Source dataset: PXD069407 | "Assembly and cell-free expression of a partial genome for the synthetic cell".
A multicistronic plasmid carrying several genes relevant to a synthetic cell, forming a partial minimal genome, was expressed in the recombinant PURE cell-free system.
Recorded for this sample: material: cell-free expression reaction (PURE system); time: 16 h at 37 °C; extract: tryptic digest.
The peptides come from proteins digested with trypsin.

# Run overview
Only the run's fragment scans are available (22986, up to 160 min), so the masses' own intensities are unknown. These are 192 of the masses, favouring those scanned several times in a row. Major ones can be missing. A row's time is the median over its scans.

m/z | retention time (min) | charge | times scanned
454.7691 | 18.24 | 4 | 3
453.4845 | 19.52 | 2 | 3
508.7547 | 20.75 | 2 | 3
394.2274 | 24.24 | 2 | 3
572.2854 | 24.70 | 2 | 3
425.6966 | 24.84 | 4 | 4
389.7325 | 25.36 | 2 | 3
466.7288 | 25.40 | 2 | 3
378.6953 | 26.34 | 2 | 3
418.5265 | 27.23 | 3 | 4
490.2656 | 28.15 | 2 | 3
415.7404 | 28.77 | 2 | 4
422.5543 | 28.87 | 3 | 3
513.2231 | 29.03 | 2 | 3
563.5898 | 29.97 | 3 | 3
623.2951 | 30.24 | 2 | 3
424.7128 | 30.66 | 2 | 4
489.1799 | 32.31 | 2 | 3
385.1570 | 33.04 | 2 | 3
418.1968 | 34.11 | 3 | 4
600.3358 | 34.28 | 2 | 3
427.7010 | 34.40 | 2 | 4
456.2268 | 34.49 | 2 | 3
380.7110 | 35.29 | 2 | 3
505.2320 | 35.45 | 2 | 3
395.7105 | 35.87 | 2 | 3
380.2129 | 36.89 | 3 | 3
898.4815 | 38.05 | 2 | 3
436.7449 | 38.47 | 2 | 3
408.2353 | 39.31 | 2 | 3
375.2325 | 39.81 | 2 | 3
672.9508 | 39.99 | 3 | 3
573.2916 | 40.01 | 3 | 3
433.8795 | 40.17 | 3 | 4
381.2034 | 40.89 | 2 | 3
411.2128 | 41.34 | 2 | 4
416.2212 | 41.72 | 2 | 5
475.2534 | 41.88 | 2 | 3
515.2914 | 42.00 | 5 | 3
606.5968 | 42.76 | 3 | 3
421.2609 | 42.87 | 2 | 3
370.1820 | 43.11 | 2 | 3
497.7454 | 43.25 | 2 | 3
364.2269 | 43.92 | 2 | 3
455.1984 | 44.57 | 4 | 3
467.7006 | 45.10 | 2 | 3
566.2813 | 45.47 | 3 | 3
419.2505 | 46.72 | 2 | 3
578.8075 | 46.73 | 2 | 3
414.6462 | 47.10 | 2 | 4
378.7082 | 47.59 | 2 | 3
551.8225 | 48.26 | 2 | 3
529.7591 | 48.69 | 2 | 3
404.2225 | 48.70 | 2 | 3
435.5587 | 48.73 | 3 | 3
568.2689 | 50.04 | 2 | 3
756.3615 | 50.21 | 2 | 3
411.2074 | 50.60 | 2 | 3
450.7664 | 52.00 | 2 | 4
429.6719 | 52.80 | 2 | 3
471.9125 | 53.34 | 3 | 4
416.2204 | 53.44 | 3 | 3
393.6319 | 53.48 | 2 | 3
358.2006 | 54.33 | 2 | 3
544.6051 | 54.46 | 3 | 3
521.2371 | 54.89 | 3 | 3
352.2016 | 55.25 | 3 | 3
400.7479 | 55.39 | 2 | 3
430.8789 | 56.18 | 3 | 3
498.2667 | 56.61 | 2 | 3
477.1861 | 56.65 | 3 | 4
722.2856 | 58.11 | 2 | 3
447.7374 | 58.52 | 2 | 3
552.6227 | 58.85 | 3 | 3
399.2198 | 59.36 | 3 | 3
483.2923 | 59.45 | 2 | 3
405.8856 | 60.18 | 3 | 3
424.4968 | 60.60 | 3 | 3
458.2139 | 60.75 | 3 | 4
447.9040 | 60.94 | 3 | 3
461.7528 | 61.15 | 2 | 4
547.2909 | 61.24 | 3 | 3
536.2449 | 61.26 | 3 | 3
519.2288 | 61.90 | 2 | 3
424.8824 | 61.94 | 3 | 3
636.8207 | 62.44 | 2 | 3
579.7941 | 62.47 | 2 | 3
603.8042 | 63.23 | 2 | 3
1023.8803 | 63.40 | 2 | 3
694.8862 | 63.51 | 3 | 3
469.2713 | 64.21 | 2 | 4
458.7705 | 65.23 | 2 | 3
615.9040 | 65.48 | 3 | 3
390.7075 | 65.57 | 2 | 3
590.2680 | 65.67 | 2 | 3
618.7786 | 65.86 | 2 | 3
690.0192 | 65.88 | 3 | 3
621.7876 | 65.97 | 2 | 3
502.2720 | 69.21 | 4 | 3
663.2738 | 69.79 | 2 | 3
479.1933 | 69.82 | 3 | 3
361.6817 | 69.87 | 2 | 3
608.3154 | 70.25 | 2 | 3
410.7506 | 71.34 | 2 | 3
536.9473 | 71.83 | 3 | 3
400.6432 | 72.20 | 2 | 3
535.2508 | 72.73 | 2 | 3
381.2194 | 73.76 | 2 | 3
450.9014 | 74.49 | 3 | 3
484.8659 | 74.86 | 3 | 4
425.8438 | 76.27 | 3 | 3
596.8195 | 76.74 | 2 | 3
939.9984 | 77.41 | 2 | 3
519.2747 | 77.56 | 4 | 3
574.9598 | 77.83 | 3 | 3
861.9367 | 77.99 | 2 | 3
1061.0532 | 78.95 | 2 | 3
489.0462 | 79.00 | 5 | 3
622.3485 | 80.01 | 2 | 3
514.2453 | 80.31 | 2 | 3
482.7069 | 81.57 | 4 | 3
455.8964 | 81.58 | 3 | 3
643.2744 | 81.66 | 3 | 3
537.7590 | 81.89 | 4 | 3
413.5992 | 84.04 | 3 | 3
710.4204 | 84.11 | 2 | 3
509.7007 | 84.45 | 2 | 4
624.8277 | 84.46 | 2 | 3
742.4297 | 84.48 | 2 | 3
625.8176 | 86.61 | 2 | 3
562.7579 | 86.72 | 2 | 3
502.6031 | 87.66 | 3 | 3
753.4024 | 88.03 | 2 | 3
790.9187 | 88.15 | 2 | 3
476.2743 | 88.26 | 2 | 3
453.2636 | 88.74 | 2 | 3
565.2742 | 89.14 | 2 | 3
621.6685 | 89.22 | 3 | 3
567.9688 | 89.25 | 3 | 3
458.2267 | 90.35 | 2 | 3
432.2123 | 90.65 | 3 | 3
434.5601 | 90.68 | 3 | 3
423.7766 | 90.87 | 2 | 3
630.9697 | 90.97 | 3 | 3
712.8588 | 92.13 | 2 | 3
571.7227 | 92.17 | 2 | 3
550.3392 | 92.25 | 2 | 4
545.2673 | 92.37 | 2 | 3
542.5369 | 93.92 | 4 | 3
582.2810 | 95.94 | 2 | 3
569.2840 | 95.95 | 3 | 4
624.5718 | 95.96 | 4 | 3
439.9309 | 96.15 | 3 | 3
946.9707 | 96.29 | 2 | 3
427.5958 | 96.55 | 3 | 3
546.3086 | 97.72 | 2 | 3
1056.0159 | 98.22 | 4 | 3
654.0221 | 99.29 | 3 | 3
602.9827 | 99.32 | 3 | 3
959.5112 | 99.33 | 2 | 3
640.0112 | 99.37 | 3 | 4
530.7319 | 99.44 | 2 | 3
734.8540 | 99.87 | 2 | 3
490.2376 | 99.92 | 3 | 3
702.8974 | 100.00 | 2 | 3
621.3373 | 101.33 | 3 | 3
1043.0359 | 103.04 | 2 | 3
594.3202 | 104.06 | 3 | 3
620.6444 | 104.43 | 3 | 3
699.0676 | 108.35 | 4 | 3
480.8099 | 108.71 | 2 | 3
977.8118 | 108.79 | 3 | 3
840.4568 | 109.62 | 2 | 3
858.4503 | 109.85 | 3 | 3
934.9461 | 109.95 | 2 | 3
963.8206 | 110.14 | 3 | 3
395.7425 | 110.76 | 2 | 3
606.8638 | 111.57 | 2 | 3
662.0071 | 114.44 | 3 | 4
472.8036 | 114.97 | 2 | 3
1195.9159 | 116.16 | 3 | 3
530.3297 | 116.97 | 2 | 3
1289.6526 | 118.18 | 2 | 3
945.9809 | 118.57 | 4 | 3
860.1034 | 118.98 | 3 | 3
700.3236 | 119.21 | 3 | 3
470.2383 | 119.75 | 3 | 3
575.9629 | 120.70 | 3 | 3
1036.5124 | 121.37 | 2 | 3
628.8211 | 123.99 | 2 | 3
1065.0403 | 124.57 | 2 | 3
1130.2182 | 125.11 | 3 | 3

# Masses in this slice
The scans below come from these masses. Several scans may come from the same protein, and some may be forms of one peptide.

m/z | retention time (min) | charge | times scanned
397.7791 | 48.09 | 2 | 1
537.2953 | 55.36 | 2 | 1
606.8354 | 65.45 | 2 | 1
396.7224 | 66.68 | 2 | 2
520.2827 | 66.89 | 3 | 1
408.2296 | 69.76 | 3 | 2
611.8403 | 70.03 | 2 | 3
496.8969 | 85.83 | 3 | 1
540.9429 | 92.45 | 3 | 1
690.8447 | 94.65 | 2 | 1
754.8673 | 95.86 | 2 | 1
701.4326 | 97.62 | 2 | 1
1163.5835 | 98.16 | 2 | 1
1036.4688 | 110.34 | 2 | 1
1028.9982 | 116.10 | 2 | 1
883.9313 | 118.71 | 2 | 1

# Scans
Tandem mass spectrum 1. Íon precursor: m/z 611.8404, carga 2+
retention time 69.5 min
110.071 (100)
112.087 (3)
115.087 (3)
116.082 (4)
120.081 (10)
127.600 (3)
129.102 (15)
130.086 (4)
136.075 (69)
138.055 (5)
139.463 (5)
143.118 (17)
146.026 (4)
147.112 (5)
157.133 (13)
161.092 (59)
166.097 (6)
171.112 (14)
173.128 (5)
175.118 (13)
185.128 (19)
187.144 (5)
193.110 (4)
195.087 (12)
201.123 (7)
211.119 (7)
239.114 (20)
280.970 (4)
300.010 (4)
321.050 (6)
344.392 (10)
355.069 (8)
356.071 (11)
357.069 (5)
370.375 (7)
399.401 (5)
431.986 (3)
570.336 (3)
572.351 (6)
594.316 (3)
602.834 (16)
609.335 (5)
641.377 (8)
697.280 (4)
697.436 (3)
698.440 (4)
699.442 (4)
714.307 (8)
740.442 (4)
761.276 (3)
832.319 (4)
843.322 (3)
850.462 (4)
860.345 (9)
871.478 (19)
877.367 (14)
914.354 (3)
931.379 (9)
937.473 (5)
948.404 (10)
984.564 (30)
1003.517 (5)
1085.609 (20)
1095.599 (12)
Likeliest peptide: HTIMVANLAPR
Estimated probability: 99%
Source protein: Methionine--tRNA ligase (metG, P00959, Escherichia coli)
What each peak is:
- 175.12: y(1)
- 570.34: y(5)
- 641.38: y(6)
- 740.44: y(7)
- 871.48: y(8)
- 984.56: y(9)
- 1085.61: y(10)
- 239.11: b(2)
- 211.12: a(2)
- 602.83: parent-H2O++
- 110.07: Imm-H
- 112.09: Imm-R-NH3

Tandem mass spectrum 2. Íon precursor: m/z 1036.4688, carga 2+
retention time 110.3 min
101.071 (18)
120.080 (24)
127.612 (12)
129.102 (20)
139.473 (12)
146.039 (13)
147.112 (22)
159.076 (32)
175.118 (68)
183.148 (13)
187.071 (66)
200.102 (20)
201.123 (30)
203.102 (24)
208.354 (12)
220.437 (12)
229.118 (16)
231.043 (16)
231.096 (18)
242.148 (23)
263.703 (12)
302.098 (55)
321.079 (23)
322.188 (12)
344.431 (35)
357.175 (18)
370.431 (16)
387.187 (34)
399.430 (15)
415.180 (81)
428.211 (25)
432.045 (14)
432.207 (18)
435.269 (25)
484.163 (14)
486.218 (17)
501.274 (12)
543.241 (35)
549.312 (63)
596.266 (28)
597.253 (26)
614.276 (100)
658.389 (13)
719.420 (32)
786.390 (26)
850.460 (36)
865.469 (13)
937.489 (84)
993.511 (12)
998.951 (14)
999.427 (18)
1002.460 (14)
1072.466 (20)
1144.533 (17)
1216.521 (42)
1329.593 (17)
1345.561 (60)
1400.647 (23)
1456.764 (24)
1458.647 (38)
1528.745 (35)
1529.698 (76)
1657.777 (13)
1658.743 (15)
Likeliest peptide: DADLQAIC[Glutathione]SMGINLFR
Estimated probability: 90%
Source protein: Methionine--tRNA ligase (metG, P00959, Escherichia coli)
What each peak is:
- 175.12: y(1)
- 322.19: y(2)
- 435.27: y(3)
- 549.31: y(4)
- 719.42: y(6)
- 850.46: y(7)
- 937.49: y(8)
- 1345.56: y(9)
- 1458.65: y(10)
- 1529.70: y(11)
- 187.07: b(2)
- 302.10: b(3)
- 415.18: b(4)
- 543.24: b(5)
- 614.28: b(6)
- 596.27: b(6)-H2O
- 597.25: b(6)-NH3
- 159.08: a(2)
- 387.19: a(4)
- 200.10: int QA
- 201.12: int DL-CO
- 229.12: int DL
- 242.15: int LQ
- 357.18: int DLQ
- 428.21: int ADLQ
- 101.07: Imm-Q
- 120.08: Imm-F

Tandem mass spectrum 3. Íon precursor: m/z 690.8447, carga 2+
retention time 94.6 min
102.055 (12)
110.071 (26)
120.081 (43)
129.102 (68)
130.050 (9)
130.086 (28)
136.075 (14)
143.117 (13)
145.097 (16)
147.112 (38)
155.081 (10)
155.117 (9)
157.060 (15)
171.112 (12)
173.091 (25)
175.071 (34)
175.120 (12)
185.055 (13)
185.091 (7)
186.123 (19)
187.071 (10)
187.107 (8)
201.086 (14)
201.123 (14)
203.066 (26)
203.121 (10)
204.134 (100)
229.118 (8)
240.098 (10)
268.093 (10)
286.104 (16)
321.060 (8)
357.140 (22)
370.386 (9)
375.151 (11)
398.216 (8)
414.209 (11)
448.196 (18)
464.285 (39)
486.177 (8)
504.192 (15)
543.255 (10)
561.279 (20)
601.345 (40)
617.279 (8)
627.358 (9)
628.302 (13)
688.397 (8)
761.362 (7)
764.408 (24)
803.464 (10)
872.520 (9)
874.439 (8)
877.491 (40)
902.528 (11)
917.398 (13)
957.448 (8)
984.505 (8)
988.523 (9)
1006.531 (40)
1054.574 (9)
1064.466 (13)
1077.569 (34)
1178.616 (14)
Likeliest peptide: DSTAELYHFIGK
Estimated probability: 99%
Source protein: Methionine--tRNA ligase (metG, P00959, Escherichia coli)
What each peak is:
- 147.11: y(1)
- 204.13: y(2)
- 464.29: y(4)
- 601.35: y(5)
- 764.41: y(6)
- 877.49: y(7)
- 1006.53: y(8)
- 1077.57: y(9)
- 1178.62: y(10)
- 203.07: b(2)
- 375.15: b(4)
- 504.19: b(5)
- 617.28: b(6)
- 917.40: b(8)
- 1064.47: b(9)
- 129.10: y(1)-H2O
- 130.09: y(1)-NH3
- 186.12: y(2)-H2O
- 187.11: y(2)-NH3
- 988.52: y(8)-H2O
- 185.06: b(2)-H2O
- 286.10: b(3)-H2O
- 357.14: b(4)-H2O
- 486.18: b(5)-H2O
- 175.07: a(2)
- 143.12: int IG-CO
- 145.10: int TA-CO
- 155.08: int TA-H2O
- 171.11: int IG
- 173.09: int TA
- 201.09: int AE
- 398.22: int HFI
- 448.20: int YHF
- 543.26: int ELYH
- 561.28: int LYHF
- 102.06: Imm-E
- 110.07: Imm-H
- 120.08: Imm-F
- 136.08: Imm-Y

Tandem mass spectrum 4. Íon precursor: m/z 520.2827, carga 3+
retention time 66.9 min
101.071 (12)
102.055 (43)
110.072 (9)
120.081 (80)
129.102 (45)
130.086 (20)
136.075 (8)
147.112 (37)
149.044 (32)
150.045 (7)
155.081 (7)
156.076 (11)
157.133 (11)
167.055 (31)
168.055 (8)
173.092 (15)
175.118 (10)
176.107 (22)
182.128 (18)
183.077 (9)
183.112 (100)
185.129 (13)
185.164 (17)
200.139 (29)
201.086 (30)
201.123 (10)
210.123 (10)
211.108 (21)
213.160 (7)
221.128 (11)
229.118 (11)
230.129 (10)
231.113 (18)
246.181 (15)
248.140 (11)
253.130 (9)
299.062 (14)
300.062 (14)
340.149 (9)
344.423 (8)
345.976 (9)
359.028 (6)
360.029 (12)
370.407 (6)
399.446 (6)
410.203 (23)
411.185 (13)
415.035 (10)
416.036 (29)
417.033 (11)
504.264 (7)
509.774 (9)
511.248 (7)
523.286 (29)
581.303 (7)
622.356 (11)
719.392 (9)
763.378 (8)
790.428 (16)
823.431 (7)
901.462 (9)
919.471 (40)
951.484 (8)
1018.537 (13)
Likeliest peptide: QVEALVEASKEEVK
Estimated probability: 99%
Source protein: Methionine--tRNA ligase (metG, P00959, Escherichia coli)
What each peak is:
- 147.11: y(1)
- 246.18: y(2)
- 504.26: y(4)
- 719.39: y(6)
- 790.43: y(7)
- 919.47: y(8)
- 1018.54: y(9)
- 509.77: y(9)++
- 129.10: y(1)-H2O
- 130.09: y(1)-NH3
- 901.46: y(8)-H2O
- 210.12: b(2)-H2O
- 211.11: b(2)-NH3
- 340.15: b(3)-NH3
- 410.20: b(4)-H2O
- 411.19: b(4)-NH3
- 523.29: b(5)-H2O
- 622.36: b(6)-H2O
- 101.07: a(1)
- 200.14: a(2)
- 102.06: Imm-E

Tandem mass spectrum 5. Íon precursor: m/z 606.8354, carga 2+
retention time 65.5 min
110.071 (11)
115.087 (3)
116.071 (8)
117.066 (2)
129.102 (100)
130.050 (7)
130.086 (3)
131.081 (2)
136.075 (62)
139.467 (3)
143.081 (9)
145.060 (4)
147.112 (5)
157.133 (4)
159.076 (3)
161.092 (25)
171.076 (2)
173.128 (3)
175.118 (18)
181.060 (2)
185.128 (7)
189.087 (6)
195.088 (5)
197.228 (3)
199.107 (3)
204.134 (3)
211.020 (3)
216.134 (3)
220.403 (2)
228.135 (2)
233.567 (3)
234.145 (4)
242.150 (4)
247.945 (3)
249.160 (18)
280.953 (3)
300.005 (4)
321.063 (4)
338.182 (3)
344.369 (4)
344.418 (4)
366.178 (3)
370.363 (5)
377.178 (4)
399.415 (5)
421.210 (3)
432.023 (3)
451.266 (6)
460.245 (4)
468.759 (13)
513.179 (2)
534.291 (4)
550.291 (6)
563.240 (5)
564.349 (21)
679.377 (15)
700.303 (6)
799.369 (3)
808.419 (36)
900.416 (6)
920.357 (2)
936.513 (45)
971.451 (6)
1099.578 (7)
Likeliest peptide: LYKEDLIYR
Estimated probability: 99%
Source protein: Valine--tRNA ligase (valS, P07118, Escherichia coli)
What each peak is:
- 175.12: y(1)
- 338.18: y(2)
- 451.27: y(3)
- 564.35: y(4)
- 679.38: y(5)
- 808.42: y(6)
- 936.51: y(7)
- 468.76: y(7)++
- 1099.58: y(8)
- 550.29: y(8)++
- 534.29: b(4)
- 460.25: y(7)-NH3++
- 249.16: a(2)
- 421.21: int YKE
- 136.08: Imm-Y

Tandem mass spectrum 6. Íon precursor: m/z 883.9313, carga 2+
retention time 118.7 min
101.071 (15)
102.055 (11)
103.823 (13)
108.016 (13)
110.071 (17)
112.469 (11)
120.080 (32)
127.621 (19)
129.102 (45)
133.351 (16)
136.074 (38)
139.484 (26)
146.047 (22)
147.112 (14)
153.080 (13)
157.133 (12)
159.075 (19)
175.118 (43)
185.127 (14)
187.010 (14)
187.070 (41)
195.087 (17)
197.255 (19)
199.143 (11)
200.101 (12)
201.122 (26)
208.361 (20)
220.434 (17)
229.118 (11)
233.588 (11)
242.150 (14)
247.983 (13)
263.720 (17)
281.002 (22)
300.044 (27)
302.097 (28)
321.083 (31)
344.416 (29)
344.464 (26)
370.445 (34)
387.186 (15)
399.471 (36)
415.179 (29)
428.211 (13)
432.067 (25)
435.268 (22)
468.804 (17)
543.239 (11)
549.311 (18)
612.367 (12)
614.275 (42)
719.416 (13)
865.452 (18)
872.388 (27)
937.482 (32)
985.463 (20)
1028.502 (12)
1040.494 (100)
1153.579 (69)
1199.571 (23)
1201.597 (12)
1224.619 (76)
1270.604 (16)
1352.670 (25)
Compared with scan 2, the neutral mass is about 305.08 Da lighter. Shared peaks include scan 2's b(4), b(5), b(6), y(1), y(3), y(4), y(6) and y(8). Shifted by that mass: that scan's y(9) to 1040.49, y(10) to 1153.58, y(11) to 1224.62.
Likeliest peptide: DADLQAICSMGINLFR
Estimated probability: 99%
Source protein: Methionine--tRNA ligase (metG, P00959, Escherichia coli)
What each peak is:
- 175.12: y(1)
- 435.27: y(3)
- 549.31: y(4)
- 719.42: y(6)
- 937.48: y(8)
- 1040.49: y(9)
- 1153.58: y(10)
- 1224.62: y(11)
- 1352.67: y(12)
- 187.07: b(2)
- 302.10: b(3)
- 415.18: b(4)
- 543.24: b(5)
- 614.28: b(6)
- 159.08: a(2)
- 387.19: a(4)
- 428.21: int ADLQ
- 101.07: Imm-Q
- 120.08: Imm-F

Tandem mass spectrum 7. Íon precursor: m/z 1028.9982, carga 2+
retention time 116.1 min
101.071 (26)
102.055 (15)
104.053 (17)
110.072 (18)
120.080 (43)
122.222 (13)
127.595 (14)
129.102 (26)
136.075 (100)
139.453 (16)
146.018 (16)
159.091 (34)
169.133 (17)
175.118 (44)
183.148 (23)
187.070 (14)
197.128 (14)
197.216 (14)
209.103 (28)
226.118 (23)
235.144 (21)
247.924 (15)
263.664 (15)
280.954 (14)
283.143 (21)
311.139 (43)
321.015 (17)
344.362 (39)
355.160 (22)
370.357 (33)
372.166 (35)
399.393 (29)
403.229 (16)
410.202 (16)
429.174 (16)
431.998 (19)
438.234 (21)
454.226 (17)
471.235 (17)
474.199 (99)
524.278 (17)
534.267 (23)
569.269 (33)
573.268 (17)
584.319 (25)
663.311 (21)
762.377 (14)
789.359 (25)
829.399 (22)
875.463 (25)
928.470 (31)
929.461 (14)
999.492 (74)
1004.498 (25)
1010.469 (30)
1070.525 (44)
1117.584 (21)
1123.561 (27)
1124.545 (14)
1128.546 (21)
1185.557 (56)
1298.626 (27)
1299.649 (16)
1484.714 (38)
Likeliest peptide: YFYVWLDAPIGYMGSFK
Estimated probability: 99%
Source protein: Methionine--tRNA ligase (metG, P00959, Escherichia coli)
What each peak is:
- 438.23: y(4)
- 569.27: y(5)
- 789.36: y(7)
- 999.49: y(9)
- 1070.53: y(10)
- 1185.56: y(11)
- 1298.63: y(12)
- 1484.71: y(13)
- 311.14: b(2)
- 474.20: b(3)
- 573.27: b(4)
- 129.10: y(1)-H2O
- 283.14: a(2)
- 187.07: int DA
- 104.05: Imm-M
- 120.08: Imm-F
- 136.08: Imm-Y
- 159.09: Imm-W

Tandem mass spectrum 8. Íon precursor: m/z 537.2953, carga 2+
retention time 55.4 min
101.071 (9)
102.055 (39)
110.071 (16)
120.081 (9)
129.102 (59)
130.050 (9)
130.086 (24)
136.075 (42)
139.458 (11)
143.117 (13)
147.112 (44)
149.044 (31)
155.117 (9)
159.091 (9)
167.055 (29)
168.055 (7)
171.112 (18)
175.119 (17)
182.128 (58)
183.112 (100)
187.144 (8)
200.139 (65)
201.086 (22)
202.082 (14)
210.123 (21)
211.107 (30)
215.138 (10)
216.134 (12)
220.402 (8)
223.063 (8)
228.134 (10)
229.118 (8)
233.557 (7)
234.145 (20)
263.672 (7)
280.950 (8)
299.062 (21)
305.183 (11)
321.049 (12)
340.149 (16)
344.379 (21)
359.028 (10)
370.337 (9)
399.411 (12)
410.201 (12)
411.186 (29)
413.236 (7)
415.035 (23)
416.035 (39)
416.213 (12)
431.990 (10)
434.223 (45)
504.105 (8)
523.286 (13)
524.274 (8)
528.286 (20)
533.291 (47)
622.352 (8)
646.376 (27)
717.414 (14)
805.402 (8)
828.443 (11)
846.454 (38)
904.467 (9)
Against scan 4, the neutral mass is about 485.25 Da lighter. Recurring here: that scan's y(1). Moved by the same mass: scan 4's y(6) to 234.15 (y(2) here), y(7) to 305.18 (y(3) here), y(8) to 434.22 (y(4) here), y(9) to 533.29 (y(5) here).
Likeliest peptide: QVEALVEASK
Estimated probability: 99%
Source protein: Methionine--tRNA ligase (metG, P00959, Escherichia coli)
What each peak is:
- 147.11: y(1)
- 234.15: y(2)
- 305.18: y(3)
- 434.22: y(4)
- 533.29: y(5)
- 646.38: y(6)
- 717.41: y(7)
- 846.45: y(8)
- 228.13: b(2)
- 129.10: y(1)-H2O
- 130.09: y(1)-NH3
- 216.13: y(2)-H2O
- 416.21: y(4)-H2O
- 828.44: y(8)-H2O
- 210.12: b(2)-H2O
- 211.11: b(2)-NH3
- 340.15: b(3)-NH3
- 410.20: b(4)-H2O
- 411.19: b(4)-NH3
- 523.29: b(5)-H2O
- 524.27: b(5)-NH3
- 622.35: b(6)-H2O
- 101.07: a(1)
- 200.14: a(2)
- 528.29: parent-H2O++
- 201.09: int EA
- 229.12: int VE
- 413.24: int VEAL
- 102.06: Imm-E

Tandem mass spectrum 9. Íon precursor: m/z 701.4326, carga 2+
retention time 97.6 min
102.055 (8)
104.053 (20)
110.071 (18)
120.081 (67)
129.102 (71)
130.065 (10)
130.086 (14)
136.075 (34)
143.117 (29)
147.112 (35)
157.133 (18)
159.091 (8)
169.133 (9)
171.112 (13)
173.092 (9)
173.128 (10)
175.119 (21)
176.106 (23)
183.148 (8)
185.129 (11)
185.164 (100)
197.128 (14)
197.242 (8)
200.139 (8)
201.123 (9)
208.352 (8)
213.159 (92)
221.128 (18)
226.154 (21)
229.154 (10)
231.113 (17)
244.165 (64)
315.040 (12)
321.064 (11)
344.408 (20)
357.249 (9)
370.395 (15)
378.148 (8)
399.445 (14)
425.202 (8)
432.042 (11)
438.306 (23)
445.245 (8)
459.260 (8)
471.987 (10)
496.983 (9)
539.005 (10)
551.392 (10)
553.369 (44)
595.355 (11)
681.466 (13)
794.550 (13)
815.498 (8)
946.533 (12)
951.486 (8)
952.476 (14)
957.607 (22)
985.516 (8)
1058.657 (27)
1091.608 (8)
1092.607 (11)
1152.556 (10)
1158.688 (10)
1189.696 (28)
Likeliest peptide: VLMTYLKPVLPK
Estimated probability: 99%
Source protein: Methionine--tRNA ligase (metG, P00959, Escherichia coli)
What each peak is:
- 147.11: y(1)
- 244.17: y(2)
- 357.25: y(3)
- 553.37: y(5)
- 681.47: y(6)
- 794.55: y(7)
- 957.61: y(8)
- 1058.66: y(9)
- 1189.70: y(10)
- 595.36: y(10)++
- 213.16: b(2)
- 445.25: b(4)
- 946.53: b(8)
- 1158.69: b(10)
- 129.10: y(1)-H2O
- 130.09: y(1)-NH3
- 226.15: y(2)-H2O
- 438.31: y(4)-H2O
- 185.16: a(2)
- 169.13: int PV-CO
- 197.13: int PV
- 104.05: Imm-M
- 136.08: Imm-Y

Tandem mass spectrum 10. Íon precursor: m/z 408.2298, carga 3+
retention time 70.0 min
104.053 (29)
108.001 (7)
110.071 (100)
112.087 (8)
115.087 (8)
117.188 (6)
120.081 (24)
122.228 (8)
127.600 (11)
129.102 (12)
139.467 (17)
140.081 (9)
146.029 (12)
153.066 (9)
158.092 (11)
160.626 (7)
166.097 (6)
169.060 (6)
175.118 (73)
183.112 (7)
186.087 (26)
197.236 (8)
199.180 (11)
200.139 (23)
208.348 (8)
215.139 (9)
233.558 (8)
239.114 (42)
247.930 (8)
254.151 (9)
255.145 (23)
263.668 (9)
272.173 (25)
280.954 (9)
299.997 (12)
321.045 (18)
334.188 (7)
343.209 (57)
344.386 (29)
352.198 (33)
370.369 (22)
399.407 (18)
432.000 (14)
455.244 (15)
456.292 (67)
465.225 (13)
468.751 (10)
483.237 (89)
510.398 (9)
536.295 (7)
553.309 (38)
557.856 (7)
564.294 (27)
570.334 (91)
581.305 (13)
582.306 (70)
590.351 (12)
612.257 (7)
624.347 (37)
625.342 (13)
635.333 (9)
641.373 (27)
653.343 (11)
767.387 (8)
Same neutral mass as scan 1, in a different charge state and at about the same time. Shared peaks include that scan's b(2), y(1), y(5) and y(6).
Likeliest peptide: HTIMVANLAPR
Estimated probability: 99%
Source protein: Methionine--tRNA ligase (metG, P00959, Escherichia coli)
What each peak is:
- 175.12: y(1)
- 272.17: y(2)
- 343.21: y(3)
- 456.29: y(4)
- 570.33: y(5)
- 641.37: y(6)
- 239.11: b(2)
- 352.20: b(3)
- 483.24: b(4)
- 582.31: b(5)
- 653.34: b(6)
- 767.39: b(7)
- 158.09: y(1)-NH3
- 255.15: y(2)-NH3
- 553.31: y(5)-NH3
- 624.35: y(6)-NH3
- 334.19: b(3)-H2O
- 465.23: b(4)-H2O
- 564.29: b(5)-H2O
- 635.33: b(6)-H2O
- 455.24: a(4)
- 186.09: int AN
- 215.14: int TI
- 104.05: Imm-M
- 110.07: Imm-H
- 112.09: Imm-R-NH3

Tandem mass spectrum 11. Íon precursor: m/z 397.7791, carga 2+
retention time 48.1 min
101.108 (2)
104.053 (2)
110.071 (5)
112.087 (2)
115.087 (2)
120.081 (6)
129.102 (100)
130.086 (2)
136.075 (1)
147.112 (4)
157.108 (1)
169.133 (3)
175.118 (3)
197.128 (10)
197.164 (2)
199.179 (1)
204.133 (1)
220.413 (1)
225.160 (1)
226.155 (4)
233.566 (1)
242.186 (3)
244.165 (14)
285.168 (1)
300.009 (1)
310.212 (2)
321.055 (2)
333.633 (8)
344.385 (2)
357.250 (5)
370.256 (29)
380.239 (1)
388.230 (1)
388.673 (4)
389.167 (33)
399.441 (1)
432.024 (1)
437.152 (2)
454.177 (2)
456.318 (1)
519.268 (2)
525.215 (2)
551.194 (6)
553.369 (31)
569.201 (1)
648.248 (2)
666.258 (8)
Relative to scan 9, the neutral mass is about 607.31 Da lighter. Shared peaks include that scan's y(1), y(2), y(3) and y(5).
Likeliest peptide: LKPVLPK
Estimated probability: 99%
Source protein: Methionine--tRNA ligase (metG, P00959, Escherichia coli)
What each peak is:
- 147.11: y(1)
- 244.17: y(2)
- 357.25: y(3)
- 456.32: y(4)
- 553.37: y(5)
- 242.19: b(2)
- 129.10: y(1)-H2O
- 130.09: y(1)-NH3
- 226.16: y(2)-H2O
- 225.16: b(2)-NH3
- 101.11: Imm-K

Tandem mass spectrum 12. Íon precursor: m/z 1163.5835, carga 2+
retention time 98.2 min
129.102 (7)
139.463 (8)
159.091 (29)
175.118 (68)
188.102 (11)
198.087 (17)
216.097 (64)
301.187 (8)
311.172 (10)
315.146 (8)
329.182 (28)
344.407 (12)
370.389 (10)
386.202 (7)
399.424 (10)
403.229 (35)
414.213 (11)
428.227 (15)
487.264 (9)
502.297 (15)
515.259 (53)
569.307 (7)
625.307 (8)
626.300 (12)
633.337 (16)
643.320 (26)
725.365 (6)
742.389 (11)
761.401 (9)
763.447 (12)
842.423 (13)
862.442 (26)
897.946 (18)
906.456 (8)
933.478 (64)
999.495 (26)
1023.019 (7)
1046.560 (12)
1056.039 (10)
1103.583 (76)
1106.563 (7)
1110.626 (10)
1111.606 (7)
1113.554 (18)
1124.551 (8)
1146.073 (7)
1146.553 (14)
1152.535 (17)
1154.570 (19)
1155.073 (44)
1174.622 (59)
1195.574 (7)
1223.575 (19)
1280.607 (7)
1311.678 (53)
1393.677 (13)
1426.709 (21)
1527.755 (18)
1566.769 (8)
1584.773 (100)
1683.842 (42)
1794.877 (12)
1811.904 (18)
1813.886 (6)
Likeliest peptide: NTLWQVGTDHAGIATQMVVER
Estimated probability: 99%
Source protein: Valine--tRNA ligase (valS, P07118, Escherichia coli)
What each peak is:
- 175.12: y(1)
- 403.23: y(3)
- 502.30: y(4)
- 633.34: y(5)
- 761.40: y(6)
- 862.44: y(7)
- 933.48: y(8)
- 1046.56: y(9)
- 1103.58: y(10)
- 1174.62: y(11)
- 1311.68: y(12)
- 1426.71: y(13)
- 1527.76: y(14)
- 1584.77: y(15)
- 1683.84: y(16)
- 842.42: y(16)++
- 1811.90: y(17)
- 906.46: y(17)++
- 999.50: y(18)++
- 1056.04: y(19)++
- 1106.56: y(20)++
- 216.10: b(2)
- 329.18: b(3)
- 515.26: b(4)
- 643.32: b(5)
- 742.39: b(6)
- 1152.54: b(10)
- 1223.58: b(11)
- 1280.61: b(12)
- 1393.68: b(13)
- 386.20: y(3)-NH3
- 1566.77: y(15)-H2O
- 1794.88: y(17)-NH3
- 897.95: y(17)-NH3++
- 198.09: b(2)-H2O
- 311.17: b(3)-H2O
- 625.31: b(5)-H2O
- 725.37: b(6)-NH3
- 188.10: a(2)
- 301.19: a(3)
- 487.26: a(4)
- 1124.55: a(10)
- 1195.57: a(11)
- 1154.57: parent-H2O++
- 1155.07: parent-NH3++
- 315.15: int WQ
- 414.21: int WQV
- 428.23: int LWQ
- 159.09: Imm-W

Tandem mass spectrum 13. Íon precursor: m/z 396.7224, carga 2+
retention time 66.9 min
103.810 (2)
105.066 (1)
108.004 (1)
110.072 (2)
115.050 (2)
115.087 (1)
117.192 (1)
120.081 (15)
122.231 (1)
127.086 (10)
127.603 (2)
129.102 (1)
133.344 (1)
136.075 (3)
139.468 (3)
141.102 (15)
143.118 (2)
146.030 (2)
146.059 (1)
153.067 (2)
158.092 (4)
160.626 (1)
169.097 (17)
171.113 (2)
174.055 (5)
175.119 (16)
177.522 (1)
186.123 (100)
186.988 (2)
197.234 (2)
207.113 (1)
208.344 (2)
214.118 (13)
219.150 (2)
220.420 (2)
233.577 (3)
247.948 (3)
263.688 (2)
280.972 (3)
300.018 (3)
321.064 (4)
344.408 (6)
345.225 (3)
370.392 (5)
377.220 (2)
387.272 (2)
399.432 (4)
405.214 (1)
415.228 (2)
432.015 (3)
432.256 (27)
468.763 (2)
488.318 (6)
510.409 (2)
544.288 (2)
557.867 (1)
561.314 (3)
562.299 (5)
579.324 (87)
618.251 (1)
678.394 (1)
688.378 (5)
Likeliest peptide: NVFSGIR
Estimated probability: 99%
Source protein: Methionine--tRNA ligase (metG, P00959, Escherichia coli)
What each peak is:
- 175.12: y(1)
- 345.23: y(3)
- 432.26: y(4)
- 579.32: y(5)
- 678.39: y(6)
- 214.12: b(2)
- 158.09: y(1)-NH3
- 415.23: y(4)-NH3
- 561.31: y(5)-H2O
- 562.30: y(5)-NH3
- 186.12: a(2)
- 143.12: int GI-CO
- 171.11: int GI
- 405.21: int FSGI
- 120.08: Imm-F

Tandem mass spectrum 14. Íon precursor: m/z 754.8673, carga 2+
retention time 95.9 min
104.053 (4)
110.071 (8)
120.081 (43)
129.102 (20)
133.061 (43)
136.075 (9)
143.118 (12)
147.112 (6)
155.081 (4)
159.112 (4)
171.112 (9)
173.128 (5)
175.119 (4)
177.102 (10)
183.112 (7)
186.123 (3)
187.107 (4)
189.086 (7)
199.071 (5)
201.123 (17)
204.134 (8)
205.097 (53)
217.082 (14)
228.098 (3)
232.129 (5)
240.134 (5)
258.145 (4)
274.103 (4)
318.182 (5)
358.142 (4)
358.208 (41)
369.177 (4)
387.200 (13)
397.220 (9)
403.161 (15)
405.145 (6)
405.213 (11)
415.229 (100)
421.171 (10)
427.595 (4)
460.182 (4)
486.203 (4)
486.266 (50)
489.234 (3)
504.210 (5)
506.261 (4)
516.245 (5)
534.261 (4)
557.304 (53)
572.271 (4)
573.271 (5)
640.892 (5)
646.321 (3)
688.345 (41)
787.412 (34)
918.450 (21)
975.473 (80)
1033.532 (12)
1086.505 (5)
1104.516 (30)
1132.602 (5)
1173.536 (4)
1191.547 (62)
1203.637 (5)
Likeliest peptide: FGISEGMVMAAGPGGK
Estimated probability: 99%
Source protein: Methionine--tRNA ligase (metG, P00959, Escherichia coli)
What each peak is:
- 147.11: y(1)
- 204.13: y(2)
- 358.21: y(4)
- 415.23: y(5)
- 486.27: y(6)
- 557.30: y(7)
- 688.35: y(8)
- 787.41: y(9)
- 918.45: y(10)
- 975.47: y(11)
- 1104.52: y(12)
- 1191.55: y(13)
- 205.10: b(2)
- 318.18: b(3)
- 405.21: b(4)
- 129.10: y(1)-H2O
- 186.12: y(2)-H2O
- 187.11: y(2)-NH3
- 1086.51: y(12)-H2O
- 1173.54: y(13)-H2O
- 387.20: b(4)-H2O
- 516.25: b(5)-H2O
- 573.27: b(6)-H2O
- 177.10: a(2)
- 143.12: int GI-CO
- 155.08: int GP
- 171.11: int GI
- 173.13: int IS-CO
- 183.11: int IS-H2O
- 189.09: int SE-CO
- 199.07: int SE-H2O
- 201.12: int IS
- 217.08: int SE
- 240.13: int GIS-H2O
- 258.15: int GIS
- 274.10: int SEG
- 405.15: int SEGM
- 104.05: Imm-M
- 120.08: Imm-F

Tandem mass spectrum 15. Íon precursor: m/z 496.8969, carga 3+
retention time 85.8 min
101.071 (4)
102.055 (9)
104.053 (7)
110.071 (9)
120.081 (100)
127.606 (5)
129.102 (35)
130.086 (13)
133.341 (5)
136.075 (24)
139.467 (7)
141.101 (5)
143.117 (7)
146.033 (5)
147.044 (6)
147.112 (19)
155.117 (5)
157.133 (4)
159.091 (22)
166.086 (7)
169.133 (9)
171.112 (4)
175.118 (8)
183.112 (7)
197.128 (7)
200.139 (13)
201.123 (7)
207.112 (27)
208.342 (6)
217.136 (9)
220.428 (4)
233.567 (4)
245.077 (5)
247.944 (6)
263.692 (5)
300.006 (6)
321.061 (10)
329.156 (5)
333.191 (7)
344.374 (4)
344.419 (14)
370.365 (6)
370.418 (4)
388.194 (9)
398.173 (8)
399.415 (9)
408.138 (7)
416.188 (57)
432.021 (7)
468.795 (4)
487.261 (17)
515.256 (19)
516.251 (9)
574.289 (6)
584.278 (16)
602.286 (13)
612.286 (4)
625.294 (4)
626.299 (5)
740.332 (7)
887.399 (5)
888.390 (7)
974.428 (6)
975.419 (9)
Likeliest peptide: RGDSVSFDEYWK
Estimated probability: 99%
Source protein: Methionine--tRNA ligase (metG, P00959, Escherichia coli)
What each peak is:
- 147.11: y(1)
- 333.19: y(2)
- 625.29: y(4)
- 740.33: y(5)
- 887.40: y(6)
- 974.43: y(7)
- 329.16: b(3)
- 416.19: b(4)
- 515.26: b(5)
- 602.29: b(6)
- 129.10: y(1)-H2O
- 130.09: y(1)-NH3
- 398.17: b(4)-H2O
- 584.28: b(6)-H2O
- 975.42: b(9)-H2O
- 388.19: a(4)
- 487.26: a(5)
- 574.29: a(6)
- 245.08: int DE
- 408.14: int DEY
- 102.06: Imm-E
- 120.08: Imm-F
- 136.08: Imm-Y
- 159.09: Imm-W

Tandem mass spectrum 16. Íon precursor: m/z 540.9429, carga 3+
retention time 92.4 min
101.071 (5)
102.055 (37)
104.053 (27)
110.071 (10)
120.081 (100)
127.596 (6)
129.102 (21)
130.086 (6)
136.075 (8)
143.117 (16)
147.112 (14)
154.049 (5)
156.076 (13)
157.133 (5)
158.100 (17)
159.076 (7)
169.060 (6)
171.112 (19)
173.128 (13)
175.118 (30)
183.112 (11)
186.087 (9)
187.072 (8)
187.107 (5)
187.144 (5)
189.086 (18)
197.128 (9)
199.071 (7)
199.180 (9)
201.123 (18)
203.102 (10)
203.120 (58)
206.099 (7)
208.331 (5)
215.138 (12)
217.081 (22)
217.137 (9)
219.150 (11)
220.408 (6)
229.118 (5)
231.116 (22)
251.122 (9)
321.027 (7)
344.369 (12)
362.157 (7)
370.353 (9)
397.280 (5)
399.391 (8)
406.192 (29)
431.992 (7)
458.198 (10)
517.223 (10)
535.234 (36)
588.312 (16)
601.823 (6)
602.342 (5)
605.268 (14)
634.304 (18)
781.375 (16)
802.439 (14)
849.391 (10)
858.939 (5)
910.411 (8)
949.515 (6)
Likeliest peptide: VALIENAEFVEGSDK
Estimated probability: 99%
Source protein: Methionine--tRNA ligase (metG, P00959, Escherichia coli)
What each peak is:
- 147.11: y(1)
- 406.19: y(4)
- 535.23: y(5)
- 634.30: y(6)
- 781.38: y(7)
- 910.41: y(8)
- 171.11: b(2)
- 397.28: b(4)
- 129.10: y(1)-H2O
- 130.09: y(1)-NH3
- 517.22: y(5)-H2O
- 143.12: a(2)
- 102.06: Imm-E
- 120.08: Imm-F

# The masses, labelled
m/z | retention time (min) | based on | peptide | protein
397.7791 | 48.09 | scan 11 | LKPVLPK | metG
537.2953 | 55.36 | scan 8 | QVEALVEASK | metG
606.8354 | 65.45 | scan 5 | LYKEDLIYR | valS
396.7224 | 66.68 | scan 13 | NVFSGIR | metG
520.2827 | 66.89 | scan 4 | QVEALVEASKEEVK | metG
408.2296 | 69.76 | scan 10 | HTIMVANLAPR | metG
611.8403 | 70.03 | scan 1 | HTIMVANLAPR | metG
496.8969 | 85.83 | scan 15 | RGDSVSFDEYWK | metG
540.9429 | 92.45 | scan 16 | VALIENAEFVEGSDK | metG
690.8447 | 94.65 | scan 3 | DSTAELYHFIGK | metG
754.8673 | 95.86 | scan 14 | FGISEGMVMAAGPGGK | metG
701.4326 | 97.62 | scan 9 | VLMTYLKPVLPK | metG
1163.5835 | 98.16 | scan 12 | NTLWQVGTDHAGIATQMVVER | valS
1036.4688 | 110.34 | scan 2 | DADLQAIC[Glutathione]SMGINLFR | metG
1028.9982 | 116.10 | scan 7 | YFYVWLDAPIGYMGSFK | metG
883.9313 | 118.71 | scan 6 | DADLQAICSMGINLFR | metG

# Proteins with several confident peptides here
- Scans 1, 2, 3, 4, 6, 7, 8, 9, 10, 11, 13, 14, 15 and 16: 12 peptides of Methionine--tRNA ligase (metG, P00959, Escherichia coli). These scans cover residues 250-266, 272-283, 285-296, 471-498, 539-552, 583-597, 611-617, 630-640 and 644-659 of its 677 residues.
- Scans 5 and 12: 2 peptides of Valine--tRNA ligase (valS, P07118, Escherichia coli). These scans cover residues 72-92 and 160-168 of its 951 residues.